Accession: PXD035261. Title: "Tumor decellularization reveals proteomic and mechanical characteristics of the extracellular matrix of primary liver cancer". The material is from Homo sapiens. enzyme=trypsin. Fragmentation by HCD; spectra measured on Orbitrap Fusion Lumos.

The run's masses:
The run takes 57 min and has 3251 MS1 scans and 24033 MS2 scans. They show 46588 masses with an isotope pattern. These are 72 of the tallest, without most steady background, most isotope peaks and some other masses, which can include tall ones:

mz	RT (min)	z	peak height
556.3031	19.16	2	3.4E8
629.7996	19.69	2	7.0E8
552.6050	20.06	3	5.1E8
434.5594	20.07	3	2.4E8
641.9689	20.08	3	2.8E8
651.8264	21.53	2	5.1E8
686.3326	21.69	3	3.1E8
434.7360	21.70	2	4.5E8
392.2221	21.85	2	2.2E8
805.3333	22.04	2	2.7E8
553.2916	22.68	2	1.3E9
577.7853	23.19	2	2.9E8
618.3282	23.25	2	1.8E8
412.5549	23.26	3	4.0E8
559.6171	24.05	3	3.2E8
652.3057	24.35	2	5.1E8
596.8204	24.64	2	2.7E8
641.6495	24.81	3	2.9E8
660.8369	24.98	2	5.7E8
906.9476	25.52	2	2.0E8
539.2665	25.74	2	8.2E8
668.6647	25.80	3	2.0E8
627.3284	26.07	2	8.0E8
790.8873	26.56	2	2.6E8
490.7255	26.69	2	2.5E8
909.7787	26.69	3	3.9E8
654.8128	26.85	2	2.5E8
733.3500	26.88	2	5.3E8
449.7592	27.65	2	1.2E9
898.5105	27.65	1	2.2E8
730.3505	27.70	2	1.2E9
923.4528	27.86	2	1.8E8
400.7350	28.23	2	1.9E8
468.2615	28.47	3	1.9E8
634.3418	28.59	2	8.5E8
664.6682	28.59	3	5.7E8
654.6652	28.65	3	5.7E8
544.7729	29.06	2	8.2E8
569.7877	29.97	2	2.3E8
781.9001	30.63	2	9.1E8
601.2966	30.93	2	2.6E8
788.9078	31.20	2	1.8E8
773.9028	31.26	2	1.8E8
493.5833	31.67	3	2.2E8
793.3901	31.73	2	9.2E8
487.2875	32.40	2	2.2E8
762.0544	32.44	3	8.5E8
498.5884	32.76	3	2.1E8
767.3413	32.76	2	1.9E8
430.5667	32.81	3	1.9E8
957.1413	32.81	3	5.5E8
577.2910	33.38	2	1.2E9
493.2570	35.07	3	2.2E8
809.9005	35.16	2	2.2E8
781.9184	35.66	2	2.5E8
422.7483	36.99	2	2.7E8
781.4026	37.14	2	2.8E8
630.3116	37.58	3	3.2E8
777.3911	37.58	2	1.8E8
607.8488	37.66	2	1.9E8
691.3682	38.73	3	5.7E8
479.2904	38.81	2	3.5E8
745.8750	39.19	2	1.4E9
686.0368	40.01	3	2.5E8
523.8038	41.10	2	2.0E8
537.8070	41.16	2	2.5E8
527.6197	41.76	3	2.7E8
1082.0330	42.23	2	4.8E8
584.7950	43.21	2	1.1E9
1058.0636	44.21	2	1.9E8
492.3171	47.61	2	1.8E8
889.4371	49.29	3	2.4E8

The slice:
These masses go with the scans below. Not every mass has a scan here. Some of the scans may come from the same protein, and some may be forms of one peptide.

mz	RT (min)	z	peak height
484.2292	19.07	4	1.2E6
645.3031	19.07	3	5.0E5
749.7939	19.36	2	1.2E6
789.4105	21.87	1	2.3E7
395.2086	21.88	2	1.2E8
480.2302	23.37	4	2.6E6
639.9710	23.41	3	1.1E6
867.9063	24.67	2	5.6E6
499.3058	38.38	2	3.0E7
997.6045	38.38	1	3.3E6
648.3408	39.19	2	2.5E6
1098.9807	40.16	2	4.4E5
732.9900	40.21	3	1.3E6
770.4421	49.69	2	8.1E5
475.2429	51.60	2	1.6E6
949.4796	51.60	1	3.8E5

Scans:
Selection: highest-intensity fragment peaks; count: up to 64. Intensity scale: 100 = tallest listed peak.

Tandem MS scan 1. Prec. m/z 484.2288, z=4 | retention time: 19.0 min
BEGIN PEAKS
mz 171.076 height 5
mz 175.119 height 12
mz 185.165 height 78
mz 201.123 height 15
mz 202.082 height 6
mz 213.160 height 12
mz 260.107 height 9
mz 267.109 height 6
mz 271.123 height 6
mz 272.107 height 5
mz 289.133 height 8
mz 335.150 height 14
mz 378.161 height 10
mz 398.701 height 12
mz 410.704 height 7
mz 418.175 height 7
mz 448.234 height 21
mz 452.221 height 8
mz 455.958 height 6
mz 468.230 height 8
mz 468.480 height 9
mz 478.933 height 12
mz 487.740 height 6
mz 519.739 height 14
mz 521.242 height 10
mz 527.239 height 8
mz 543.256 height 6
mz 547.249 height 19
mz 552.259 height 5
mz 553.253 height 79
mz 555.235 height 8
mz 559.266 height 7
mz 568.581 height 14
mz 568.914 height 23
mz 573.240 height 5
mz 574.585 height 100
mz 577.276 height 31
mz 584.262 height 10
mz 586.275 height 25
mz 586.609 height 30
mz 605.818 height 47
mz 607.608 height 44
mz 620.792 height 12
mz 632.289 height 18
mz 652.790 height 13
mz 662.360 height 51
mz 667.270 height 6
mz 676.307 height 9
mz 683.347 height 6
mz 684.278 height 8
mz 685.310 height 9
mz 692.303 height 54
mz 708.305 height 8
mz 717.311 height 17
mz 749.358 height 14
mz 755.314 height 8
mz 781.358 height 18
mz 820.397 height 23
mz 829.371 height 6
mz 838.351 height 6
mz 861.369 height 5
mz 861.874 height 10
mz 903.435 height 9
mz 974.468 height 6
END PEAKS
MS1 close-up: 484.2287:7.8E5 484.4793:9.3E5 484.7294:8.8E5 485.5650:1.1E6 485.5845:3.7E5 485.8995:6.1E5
Fragment assignments: 175.119 y1 +R; 335.150 y2 +C[Carbamidomethyl]; 448.234 y3 +L; 577.276 y4 +E; 692.303 y5 +D; 820.397 y6 +K; 410.704 y6^2; 519.739 y8^2 +AM[Oxidation]; 584.262 y9^2 +E; 652.790 y10^2 +H; 717.311 y11^2 +E; 781.358 y12^2 +K; 521.242 y12^3; 861.369 y13^2 +C[Carbamidomethyl]; 574.585 y13^3; 607.608 y14^3 +V; 455.958 y14^4; 213.160 b2 +LV; 559.266 y4-18; 903.435 y7-64; 974.468 y8-64; 487.740 y8-64^2; 552.259 y9-64^2; 620.792 y10-64^2; 685.310 y11-64^2; 708.305 y11-18^2; 749.358 y12-64^2; 829.371 y13-64^2; 185.165 a2; 468.230 precursor-64^4; 260.107 int(VC[Carbamidomethyl]); 267.109 int(EH); 289.133 int(C[Carbamidomethyl]K); 418.175 int(C[Carbamidomethyl]KE); 555.235 int(C[Carbamidomethyl]KEH); 468.480 precursor-64^4 13C; 861.874 y13^2 13C
Interpretation: LVC[Carbamidomethyl]KEHEAM[Oxidation]KDELC[Carbamidomethyl]R [0.99]
Source protein: Microfibrillar-associated protein 5 (MFAP5, Q13361)

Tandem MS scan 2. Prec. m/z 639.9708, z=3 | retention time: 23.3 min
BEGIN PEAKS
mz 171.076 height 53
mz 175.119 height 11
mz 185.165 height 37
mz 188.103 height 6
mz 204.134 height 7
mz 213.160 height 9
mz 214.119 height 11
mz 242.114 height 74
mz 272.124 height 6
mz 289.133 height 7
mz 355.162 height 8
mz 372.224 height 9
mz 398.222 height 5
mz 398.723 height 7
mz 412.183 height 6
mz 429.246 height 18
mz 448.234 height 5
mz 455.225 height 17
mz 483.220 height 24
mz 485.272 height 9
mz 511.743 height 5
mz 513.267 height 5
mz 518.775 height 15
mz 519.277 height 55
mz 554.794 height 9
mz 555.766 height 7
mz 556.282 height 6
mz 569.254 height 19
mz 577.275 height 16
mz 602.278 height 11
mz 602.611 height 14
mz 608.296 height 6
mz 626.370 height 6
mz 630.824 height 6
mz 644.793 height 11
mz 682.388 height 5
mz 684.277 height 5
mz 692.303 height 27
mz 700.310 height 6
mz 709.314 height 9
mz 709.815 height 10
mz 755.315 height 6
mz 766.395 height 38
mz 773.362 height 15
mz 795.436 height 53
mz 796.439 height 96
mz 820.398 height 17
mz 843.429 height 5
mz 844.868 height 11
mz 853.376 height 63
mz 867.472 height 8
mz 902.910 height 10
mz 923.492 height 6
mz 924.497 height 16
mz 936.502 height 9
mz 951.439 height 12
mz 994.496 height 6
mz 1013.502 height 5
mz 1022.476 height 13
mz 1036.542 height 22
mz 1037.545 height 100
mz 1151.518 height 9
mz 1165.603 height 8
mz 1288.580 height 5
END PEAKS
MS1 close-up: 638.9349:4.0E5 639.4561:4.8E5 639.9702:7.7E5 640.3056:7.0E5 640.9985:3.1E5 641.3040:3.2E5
Against scan 1, this peptide measures about 16.00 Da lighter. Recurring here: scan 1's b2, y1, y3, y4, y5 and y6. Shifted by that mass, divided by the ion's charge: scan 1's y8^2 to 511.743, y10^2 to 644.793, y11^2 to 709.314, y12^2 to 773.362, y13^2 to 853.376.
Fragment assignments: 175.119 y1 +R; 448.234 y3 +LC[Carbamidomethyl]; 577.275 y4 +E; 692.303 y5 +D; 820.398 y6 +K; 951.439 y7 +M; 1022.476 y8 +A; 511.743 y8^2; 1151.518 y9 +E; 1288.580 y10 +H; 644.793 y10^2; 709.314 y11^2 +E; 773.362 y12^2 +K; 853.376 y13^2 +C[Carbamidomethyl]; 569.254 y13^3; 902.910 y14^2 +V; 602.278 y14^3; 213.160 b2 +LV; 700.310 y11-18^2; 844.868 y13-17^2; 185.165 a2; 602.611 y14^3 13C; 709.815 y11^2 13C
Interpretation: LVC[Carbamidomethyl]KEHEAMKDELC[Carbamidomethyl]R [0.99]
Source protein: Microfibrillar-associated protein 5 (MFAP5, Q13361)

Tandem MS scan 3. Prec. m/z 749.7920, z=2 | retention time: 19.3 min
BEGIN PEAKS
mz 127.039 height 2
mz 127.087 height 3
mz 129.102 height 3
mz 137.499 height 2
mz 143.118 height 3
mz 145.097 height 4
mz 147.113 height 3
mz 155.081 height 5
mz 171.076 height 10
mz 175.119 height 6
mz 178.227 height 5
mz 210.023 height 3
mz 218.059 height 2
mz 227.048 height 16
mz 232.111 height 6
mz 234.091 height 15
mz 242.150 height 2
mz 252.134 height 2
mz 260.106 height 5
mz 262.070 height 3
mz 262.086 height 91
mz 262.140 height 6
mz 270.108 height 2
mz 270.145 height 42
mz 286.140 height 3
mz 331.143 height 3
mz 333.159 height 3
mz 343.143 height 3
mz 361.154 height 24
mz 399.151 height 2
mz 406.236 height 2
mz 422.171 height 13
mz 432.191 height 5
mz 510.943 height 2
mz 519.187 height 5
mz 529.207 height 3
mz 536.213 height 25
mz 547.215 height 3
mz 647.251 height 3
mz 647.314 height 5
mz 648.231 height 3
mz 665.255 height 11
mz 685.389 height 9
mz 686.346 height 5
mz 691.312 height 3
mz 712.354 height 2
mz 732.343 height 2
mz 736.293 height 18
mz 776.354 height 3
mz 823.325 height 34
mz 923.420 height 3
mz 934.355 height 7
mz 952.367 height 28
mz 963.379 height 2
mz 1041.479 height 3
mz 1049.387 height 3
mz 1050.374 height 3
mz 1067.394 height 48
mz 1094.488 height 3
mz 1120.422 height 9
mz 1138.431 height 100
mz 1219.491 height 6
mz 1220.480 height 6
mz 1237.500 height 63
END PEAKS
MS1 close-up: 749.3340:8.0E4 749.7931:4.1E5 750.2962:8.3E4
Fragment assignments: 147.113 y1 +K; 262.140 y2 +D; 422.171 y3 +C[Carbamidomethyl]; 536.213 y4 +N; 665.255 y5 +E; 736.293 y6 +A; 823.325 y7 +S; 952.367 y8 +E; 1067.394 y9 +D; 1138.431 y10 +A; 1237.500 y11 +V; 262.086 b2 +TC[Carbamidomethyl]; 361.154 b3 +V; 432.191 b4 +A; 547.215 b5 +D; 963.379 b9; 129.102 y1-18; 519.187 y4-17; 647.251 y5-18; 648.231 y5-17; 934.355 y8-18; 1049.387 y9-18; 1050.374 y9-17; 1120.422 y10-18; 1219.491 y11-18; 1220.480 y11-17; 343.143 b3-18; 529.207 b5-18; 234.091 a2; 333.159 a3; 232.111 int(C[Carbamidomethyl]V-28); 260.106 int(C[Carbamidomethyl]V); 286.140 int(VAD); 331.143 int(C[Carbamidomethyl]VA)
Interpretation: TC[Carbamidomethyl]VADESAENC[Carbamidomethyl]DK [0.99]
Source protein: Albumin (ALB, P02768)

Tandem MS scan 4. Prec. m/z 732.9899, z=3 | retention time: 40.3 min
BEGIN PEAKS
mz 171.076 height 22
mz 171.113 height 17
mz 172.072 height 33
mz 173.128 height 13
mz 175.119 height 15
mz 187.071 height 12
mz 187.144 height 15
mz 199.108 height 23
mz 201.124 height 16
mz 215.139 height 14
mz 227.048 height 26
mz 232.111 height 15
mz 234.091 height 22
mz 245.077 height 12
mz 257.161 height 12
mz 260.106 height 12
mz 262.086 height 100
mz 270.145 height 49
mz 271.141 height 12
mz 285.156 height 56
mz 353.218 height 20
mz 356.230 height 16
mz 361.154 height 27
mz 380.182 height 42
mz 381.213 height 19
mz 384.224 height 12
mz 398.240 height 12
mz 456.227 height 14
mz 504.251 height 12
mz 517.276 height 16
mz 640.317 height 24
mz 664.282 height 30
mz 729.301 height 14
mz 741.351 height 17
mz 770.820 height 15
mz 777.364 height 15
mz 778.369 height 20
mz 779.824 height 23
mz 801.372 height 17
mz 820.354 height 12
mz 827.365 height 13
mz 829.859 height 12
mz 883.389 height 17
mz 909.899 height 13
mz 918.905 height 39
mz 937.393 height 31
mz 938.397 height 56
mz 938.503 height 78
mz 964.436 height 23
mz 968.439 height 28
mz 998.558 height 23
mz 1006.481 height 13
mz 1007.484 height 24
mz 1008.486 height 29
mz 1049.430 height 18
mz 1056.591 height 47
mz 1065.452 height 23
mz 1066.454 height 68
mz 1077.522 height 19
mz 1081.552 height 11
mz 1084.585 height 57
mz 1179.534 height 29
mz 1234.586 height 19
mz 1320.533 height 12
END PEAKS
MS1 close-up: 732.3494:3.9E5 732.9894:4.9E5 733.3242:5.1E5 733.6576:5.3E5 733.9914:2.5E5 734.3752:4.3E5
Relative to scan 3, the neutral mass is about 698.38 Da heavier. Recurring here: that scan's b2 and b3. Shifted by that mass: that scan's y4 to 1234.586 (y10 here).
Fragment assignments: 517.276 y4; 1234.586 y10; 883.389 y15^2; 918.905 y16^2 +A; 968.439 y17^2 +V; 262.086 b2 +TC[Carbamidomethyl]; 361.154 b3 +V; 909.899 y16-18^2; 234.091 a2
Interpretation: TC[Carbamidomethyl]VADESAENC[Carbamidomethyl]DKSLHTLF [0.90]
Source protein: Albumin (ALB, P02768)

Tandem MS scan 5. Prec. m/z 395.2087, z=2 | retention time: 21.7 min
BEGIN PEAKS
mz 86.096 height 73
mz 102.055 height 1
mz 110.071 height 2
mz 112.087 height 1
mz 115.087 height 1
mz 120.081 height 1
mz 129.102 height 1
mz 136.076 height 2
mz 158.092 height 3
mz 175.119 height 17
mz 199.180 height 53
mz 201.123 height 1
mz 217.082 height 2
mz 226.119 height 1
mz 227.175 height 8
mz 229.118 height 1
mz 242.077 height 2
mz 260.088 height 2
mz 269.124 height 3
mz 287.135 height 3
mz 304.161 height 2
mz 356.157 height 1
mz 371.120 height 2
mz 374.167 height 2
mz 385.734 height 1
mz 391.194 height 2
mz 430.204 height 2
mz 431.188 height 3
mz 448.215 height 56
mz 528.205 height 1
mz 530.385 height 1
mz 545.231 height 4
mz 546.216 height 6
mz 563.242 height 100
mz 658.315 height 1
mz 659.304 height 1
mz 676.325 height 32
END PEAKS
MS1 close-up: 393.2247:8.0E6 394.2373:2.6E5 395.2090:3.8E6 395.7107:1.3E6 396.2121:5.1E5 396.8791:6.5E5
Fragment assignments: 175.119 y1 +R; 304.161 y2 +E; 391.194 y3 +S; 448.215 y4 +G; 563.242 y5 +D; 676.325 y6 +L; 227.175 b2 +LL; 158.092 y1-17; 287.135 y2-17; 374.167 y3-17; 430.204 y4-18; 431.188 y4-17; 545.231 y5-18; 546.216 y5-17; 658.315 y6-18; 659.304 y6-17; 199.180 a2; 201.123 int(LD-28); 217.082 int(SE); 229.118 int(LD); 242.077 int(DGS-18); 260.088 int(DGS); 86.096 L/I immonium; 102.055 E immonium; 112.087 R-17 immonium
Interpretation: LLDGSER [0.99]
Source protein: Collagen alpha-2(VI) chain (COL6A2, P12110) (or a close relative)

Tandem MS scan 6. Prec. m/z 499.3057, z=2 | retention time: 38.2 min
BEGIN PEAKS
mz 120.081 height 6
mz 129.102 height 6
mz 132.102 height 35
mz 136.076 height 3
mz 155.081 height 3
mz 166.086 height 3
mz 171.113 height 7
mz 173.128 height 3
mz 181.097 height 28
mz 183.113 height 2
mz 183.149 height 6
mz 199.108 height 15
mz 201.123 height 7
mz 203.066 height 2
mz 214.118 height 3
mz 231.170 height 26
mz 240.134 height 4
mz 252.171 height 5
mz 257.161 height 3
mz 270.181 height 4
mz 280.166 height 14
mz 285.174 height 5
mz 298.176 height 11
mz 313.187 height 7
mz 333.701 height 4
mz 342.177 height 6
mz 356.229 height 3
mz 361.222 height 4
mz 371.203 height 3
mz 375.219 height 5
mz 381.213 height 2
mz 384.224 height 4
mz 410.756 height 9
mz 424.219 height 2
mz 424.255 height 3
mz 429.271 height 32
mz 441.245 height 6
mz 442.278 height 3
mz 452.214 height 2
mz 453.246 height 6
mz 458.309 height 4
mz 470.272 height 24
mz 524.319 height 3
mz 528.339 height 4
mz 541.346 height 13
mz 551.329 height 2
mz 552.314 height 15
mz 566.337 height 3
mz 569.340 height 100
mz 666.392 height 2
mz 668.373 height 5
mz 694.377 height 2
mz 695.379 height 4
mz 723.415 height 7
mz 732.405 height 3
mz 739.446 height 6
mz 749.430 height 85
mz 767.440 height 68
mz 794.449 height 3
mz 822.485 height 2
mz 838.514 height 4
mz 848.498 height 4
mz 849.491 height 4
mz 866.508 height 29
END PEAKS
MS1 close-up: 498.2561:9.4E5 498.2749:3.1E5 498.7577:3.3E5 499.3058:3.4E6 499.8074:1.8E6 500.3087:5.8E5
Fragment assignments: 132.102 y1 +L; 231.170 y2 +V; 429.271 y4 +PT; 528.339 y5 +V; 257.161 b2 +KQ; 371.203 b3 +N; 470.272 b4 +V; 569.340 b5 +V; 285.174 b5^2; 666.392 b6 +P; 333.701 b6^2; 767.440 b7 +T; 384.224 b7^2; 866.508 b8 +V; 240.134 b2-17; 453.246 b4-17; 551.329 b5-18; 552.314 b5-17; 749.430 b7-18; 375.219 b7-18^2; 848.498 b8-18; 849.491 b8-17; 442.278 a4; 541.346 a5; 739.446 a7; 838.514 a8; 171.113 int(PT-28); 173.128 int(TV-28); 181.097 int(PT-18); 183.113 int(TV-18); 199.108 int(PT); 201.123 int(TV); 214.118 int(NV); 280.166 int(VPT-18); 298.176 int(VPT); 313.187 int(NVV); 342.177 int(QNV); 441.245 int(QNVV)
Interpretation: KQNVVPTVL [0.99]
Source protein: Collagen alpha-2(VI) chain (COL6A2, P12110)

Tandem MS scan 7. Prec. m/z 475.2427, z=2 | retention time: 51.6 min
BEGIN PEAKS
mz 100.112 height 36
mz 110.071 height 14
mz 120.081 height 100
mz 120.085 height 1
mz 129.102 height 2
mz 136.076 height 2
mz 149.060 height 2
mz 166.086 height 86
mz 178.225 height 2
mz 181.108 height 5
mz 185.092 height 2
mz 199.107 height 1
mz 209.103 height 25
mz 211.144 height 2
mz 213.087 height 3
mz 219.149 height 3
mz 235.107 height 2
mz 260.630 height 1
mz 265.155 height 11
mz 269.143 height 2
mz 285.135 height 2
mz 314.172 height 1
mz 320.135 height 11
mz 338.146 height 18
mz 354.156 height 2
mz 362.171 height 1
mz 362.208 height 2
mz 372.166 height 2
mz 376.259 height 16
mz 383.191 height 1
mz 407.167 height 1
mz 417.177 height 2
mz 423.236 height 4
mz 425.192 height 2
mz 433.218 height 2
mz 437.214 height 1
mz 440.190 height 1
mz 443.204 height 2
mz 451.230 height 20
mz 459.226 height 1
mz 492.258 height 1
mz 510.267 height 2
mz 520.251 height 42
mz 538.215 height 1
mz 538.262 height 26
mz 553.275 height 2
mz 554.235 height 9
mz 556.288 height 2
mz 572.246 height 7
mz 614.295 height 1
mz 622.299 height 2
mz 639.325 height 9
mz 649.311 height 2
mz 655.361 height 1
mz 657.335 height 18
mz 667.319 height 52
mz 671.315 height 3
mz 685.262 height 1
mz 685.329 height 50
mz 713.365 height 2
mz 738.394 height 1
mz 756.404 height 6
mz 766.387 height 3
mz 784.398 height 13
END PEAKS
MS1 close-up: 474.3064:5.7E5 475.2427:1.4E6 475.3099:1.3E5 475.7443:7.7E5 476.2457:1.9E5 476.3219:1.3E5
Fragment assignments: 166.086 y1 +F; 265.155 y2 +V; 209.103 b2 +HA; 338.146 b3 +E; 451.230 b4 +L; 538.262 b5 +S; 685.329 b6 +F; 784.398 b7 +V; 320.135 b3-18; 433.218 b4-18; 520.251 b5-18; 260.630 b5-18^2; 667.319 b6-18; 766.387 b7-18; 181.108 a2; 423.236 a4; 510.267 a5; 657.335 a6; 756.404 a7; 235.107 int(SF); 314.172 int(AEL); 110.071 H immonium; 120.081 F immonium
Interpretation: HAELSFVF [0.99]
Source protein: Collagen alpha-2(VI) chain (COL6A2, P12110)

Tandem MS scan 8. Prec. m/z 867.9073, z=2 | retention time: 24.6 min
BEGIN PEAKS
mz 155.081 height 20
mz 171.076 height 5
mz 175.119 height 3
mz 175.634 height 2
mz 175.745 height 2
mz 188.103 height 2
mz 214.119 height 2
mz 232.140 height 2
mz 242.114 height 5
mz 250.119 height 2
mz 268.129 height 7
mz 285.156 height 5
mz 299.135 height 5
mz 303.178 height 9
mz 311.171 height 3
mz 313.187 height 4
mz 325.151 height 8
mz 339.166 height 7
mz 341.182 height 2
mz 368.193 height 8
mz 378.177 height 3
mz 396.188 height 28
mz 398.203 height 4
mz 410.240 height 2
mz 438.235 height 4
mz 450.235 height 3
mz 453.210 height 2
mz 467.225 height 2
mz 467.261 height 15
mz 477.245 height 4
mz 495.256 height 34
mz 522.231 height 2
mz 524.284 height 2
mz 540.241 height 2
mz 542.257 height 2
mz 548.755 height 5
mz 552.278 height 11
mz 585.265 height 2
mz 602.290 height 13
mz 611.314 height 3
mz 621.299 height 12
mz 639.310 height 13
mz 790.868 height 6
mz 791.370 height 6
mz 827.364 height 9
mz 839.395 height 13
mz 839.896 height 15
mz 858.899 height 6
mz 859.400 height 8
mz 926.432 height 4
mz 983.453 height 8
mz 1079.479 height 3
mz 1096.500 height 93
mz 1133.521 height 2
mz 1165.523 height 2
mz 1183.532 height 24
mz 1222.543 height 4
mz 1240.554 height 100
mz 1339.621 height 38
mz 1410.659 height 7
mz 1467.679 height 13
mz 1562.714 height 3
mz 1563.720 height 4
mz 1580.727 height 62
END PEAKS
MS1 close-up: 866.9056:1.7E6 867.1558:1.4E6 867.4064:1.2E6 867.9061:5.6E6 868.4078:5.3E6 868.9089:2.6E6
Fragment assignments: 175.119 y1 +R; 232.140 y2 +G; 477.245 y11^2; 1410.659 y16; 1467.679 y17 +G; 1580.727 y18 +P[Oxidation]; 790.868 y18^2; 839.395 y19^2 +P; 155.081 b2 +GP; 268.129 b3 +P[Oxidation]; 325.151 b4 +G; 1562.714 y18-18; 250.119 b3-18; 858.899 precursor-18^2; 859.400 precursor-17^2; 242.114 int(SGP); 339.166 int(P[Oxidation]GPA); 396.188 int(P[Oxidation]GPAG); 398.203 int(PAGAT); 467.225 int(P[Oxidation]GPAGA); 791.370 y18^2 13C; 839.896 y19^2 13C; 1563.720 y18-18 13C
Interpretation: GPP[Oxidation]GP[Oxidation]P[Oxidation]GSSGPP[Oxidation]GPAGATGR [0.25]; GPP[Oxidation]GPP[Oxidation]GSSGP[Oxidation]P[Oxidation]GPAGATGR [0.05]; GPP[Oxidation]GPP[Oxidation]GSSGPP[Oxidation]GP[Oxidation]AGATGR [0.05]
Source protein: Collagen alpha-4(IV) chain (COL4A4, P53420), if the peptide is right

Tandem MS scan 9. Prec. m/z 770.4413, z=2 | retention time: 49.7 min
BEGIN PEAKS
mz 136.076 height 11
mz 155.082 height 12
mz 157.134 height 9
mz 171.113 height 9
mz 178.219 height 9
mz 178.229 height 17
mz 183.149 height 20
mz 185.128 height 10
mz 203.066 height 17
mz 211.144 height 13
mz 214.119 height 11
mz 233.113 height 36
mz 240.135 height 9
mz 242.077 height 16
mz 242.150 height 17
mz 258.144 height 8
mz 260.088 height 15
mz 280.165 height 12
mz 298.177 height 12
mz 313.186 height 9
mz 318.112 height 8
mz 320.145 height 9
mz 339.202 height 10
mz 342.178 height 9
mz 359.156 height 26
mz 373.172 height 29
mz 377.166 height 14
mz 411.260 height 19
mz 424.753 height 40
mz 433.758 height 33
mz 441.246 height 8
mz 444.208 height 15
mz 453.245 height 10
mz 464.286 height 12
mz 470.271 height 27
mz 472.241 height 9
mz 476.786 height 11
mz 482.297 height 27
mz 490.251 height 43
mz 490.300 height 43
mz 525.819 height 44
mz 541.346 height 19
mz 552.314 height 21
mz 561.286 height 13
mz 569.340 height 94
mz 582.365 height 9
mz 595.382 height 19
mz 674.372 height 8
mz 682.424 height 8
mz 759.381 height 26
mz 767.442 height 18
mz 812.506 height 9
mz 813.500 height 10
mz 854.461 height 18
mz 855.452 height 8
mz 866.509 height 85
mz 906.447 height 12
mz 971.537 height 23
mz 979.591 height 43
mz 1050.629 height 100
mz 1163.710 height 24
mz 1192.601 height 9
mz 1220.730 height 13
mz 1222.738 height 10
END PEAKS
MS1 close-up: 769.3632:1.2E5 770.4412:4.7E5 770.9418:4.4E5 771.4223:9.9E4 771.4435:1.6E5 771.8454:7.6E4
Against scan 6, this peptide measures about 542.27 Da heavier. Shared peaks include that scan's b4, b5, b7 and b8. Moved by the same mass: scan 6's y1 to 674.372 (y7 here), y4 to 971.537 (y10 here).
Fragment assignments: 233.113 y2 +DV; 320.145 y3 +S; 377.166 y4 +G; 490.251 y5 +L; 561.286 y6 +A; 674.372 y7 +L; 971.537 y10 +PTV; 470.271 b4; 569.340 b5 +V; 767.442 b7 +PT; 866.509 b8 +V; 433.758 b8^2; 979.591 b9 +L; 490.300 b9^2; 1050.629 b10 +A; 525.819 b10^2; 1163.710 b11 +L; 582.365 b11^2; 1220.730 b12 +G; 359.156 y4-18; 472.241 y5-18; 240.135 b2-17; 453.245 b4-17; 552.314 b5-17; 424.753 b8-18^2; 541.346 a5; 157.134 int(LA-28); 171.113 int(LG); 185.128 int(LA); 203.066 int(SD); 214.119 int(NV); 242.077 int(GSD-18); 242.150 int(ALG); 258.144 int(LGS); 260.088 int(GSD); 280.165 int(VPT-18); 298.177 int(VPT); 313.186 int(NVV); 342.178 int(QNV); 373.172 int(LGSD); 411.260 int(PTVL); 441.246 int(QNVV); 482.297 int(PTVLA); 595.382 int(PTVLAL)
Interpretation: KQNVVPTVLALGSDV [0.99]
Source protein: Collagen alpha-2(VI) chain (COL6A2, P12110)

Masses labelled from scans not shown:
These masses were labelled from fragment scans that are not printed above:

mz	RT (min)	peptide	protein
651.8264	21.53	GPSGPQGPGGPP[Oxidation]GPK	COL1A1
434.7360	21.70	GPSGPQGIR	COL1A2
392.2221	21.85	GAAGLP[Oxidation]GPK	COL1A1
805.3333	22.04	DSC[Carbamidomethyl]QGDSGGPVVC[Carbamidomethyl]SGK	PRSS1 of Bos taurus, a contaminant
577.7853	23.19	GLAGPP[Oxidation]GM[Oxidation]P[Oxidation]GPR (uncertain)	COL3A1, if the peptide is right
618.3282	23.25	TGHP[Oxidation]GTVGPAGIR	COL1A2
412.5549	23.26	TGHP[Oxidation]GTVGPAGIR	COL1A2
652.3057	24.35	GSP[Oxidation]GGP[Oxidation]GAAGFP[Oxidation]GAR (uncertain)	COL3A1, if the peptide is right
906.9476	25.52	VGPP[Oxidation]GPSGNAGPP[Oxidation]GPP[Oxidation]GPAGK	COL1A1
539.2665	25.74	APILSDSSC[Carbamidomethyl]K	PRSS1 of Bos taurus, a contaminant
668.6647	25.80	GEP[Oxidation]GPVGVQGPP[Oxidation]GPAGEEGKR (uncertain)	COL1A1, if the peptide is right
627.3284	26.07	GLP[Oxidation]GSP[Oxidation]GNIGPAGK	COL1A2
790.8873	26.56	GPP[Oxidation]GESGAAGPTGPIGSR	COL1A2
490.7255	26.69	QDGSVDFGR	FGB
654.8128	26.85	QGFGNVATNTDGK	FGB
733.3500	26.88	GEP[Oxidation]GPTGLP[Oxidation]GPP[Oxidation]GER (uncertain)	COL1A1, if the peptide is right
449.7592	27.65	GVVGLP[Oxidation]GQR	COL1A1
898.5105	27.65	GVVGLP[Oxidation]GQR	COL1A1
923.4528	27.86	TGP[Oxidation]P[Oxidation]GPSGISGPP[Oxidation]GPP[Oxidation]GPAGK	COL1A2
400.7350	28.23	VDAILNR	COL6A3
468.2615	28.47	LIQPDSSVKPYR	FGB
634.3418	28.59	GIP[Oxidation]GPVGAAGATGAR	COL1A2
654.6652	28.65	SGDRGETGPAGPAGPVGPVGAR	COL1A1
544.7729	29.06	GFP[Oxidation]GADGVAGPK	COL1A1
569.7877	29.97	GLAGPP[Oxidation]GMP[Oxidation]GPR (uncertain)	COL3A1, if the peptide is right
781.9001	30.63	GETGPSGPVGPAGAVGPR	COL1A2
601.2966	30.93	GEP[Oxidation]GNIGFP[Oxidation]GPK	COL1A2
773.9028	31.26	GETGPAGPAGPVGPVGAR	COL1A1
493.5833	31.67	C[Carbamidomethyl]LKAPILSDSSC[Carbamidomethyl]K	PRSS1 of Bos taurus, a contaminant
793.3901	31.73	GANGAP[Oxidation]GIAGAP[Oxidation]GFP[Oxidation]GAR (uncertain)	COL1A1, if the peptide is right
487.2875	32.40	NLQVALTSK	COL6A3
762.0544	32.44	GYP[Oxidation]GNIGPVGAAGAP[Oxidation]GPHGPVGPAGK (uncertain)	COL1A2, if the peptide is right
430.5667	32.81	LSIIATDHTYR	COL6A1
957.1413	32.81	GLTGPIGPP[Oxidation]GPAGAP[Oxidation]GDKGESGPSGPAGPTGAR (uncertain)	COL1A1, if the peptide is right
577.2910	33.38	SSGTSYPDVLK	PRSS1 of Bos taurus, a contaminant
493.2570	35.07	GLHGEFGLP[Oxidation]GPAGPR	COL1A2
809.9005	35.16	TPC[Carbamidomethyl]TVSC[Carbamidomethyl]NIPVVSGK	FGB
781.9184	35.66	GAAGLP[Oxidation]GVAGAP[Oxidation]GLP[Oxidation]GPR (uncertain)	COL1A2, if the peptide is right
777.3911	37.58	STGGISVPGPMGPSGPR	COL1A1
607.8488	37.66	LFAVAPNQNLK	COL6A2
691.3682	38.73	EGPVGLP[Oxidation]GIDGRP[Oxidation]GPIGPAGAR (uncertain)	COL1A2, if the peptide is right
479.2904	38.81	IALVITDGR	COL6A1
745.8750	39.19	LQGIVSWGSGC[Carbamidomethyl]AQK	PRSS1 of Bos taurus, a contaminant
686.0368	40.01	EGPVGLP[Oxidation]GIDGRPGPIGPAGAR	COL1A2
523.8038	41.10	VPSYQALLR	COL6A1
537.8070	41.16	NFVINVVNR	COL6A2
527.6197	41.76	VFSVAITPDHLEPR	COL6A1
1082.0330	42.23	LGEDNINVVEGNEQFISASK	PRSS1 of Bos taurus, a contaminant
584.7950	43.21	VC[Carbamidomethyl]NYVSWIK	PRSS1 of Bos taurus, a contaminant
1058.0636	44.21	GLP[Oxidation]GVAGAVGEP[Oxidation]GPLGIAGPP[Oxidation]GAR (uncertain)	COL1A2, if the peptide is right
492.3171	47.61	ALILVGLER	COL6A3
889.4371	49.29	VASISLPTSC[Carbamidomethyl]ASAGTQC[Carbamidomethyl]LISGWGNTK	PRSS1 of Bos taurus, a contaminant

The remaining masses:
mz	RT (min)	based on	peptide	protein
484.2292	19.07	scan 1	LVC[Carbamidomethyl]KEHEAM[Oxidation]KDELC[Carbamidomethyl]R	MFAP5
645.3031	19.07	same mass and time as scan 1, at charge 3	LVC[Carbamidomethyl]KEHEAM[Oxidation]KDELC[Carbamidomethyl]R	MFAP5
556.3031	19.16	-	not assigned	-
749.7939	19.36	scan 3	TC[Carbamidomethyl]VADESAENC[Carbamidomethyl]DK	ALB
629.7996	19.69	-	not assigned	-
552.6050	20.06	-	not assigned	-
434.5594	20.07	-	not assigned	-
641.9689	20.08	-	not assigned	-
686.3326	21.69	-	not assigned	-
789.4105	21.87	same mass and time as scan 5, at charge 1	LLDGSER	COL6A2 (or a close relative)
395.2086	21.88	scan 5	LLDGSER	COL6A2 (or a close relative)
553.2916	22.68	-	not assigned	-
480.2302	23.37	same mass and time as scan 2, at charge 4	LVC[Carbamidomethyl]KEHEAMKDELC[Carbamidomethyl]R	MFAP5
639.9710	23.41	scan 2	LVC[Carbamidomethyl]KEHEAMKDELC[Carbamidomethyl]R	MFAP5
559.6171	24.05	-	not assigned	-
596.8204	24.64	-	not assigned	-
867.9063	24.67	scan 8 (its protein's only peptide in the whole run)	GPP[Oxidation]GP[Oxidation]P[Oxidation]GSSGPP[Oxidation]GPAGATGR (only a guess)	COL4A4, if the peptide is right (rests on one peptide)
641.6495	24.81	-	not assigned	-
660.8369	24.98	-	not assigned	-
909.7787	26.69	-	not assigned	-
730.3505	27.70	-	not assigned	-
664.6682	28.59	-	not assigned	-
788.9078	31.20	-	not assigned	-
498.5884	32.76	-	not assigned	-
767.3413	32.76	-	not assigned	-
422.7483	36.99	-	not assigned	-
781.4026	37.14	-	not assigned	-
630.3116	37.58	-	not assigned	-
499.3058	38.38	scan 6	KQNVVPTVL	COL6A2
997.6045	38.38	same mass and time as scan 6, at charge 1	KQNVVPTVL	COL6A2
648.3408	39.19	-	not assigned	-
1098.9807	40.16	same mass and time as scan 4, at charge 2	TC[Carbamidomethyl]VADESAENC[Carbamidomethyl]DKSLHTLF	ALB
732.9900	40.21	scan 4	TC[Carbamidomethyl]VADESAENC[Carbamidomethyl]DKSLHTLF	ALB
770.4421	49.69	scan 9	KQNVVPTVLALGSDV	COL6A2
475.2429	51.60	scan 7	HAELSFVF	COL6A2
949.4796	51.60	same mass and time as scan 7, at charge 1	HAELSFVF	COL6A2

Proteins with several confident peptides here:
- Scans 3 and 4: 2 peptides of Albumin (ALB, P02768). These scans cover residues 76-94 of its 609 residues.
- Scans 5, 6, 7 and 9: 4 peptides of Collagen alpha-2(VI) chain (COL6A2, P12110). These scans cover residues 837-843, 939-946 and 966-980 of its 1019 residues. 1 of the peptides could also come from a close relative.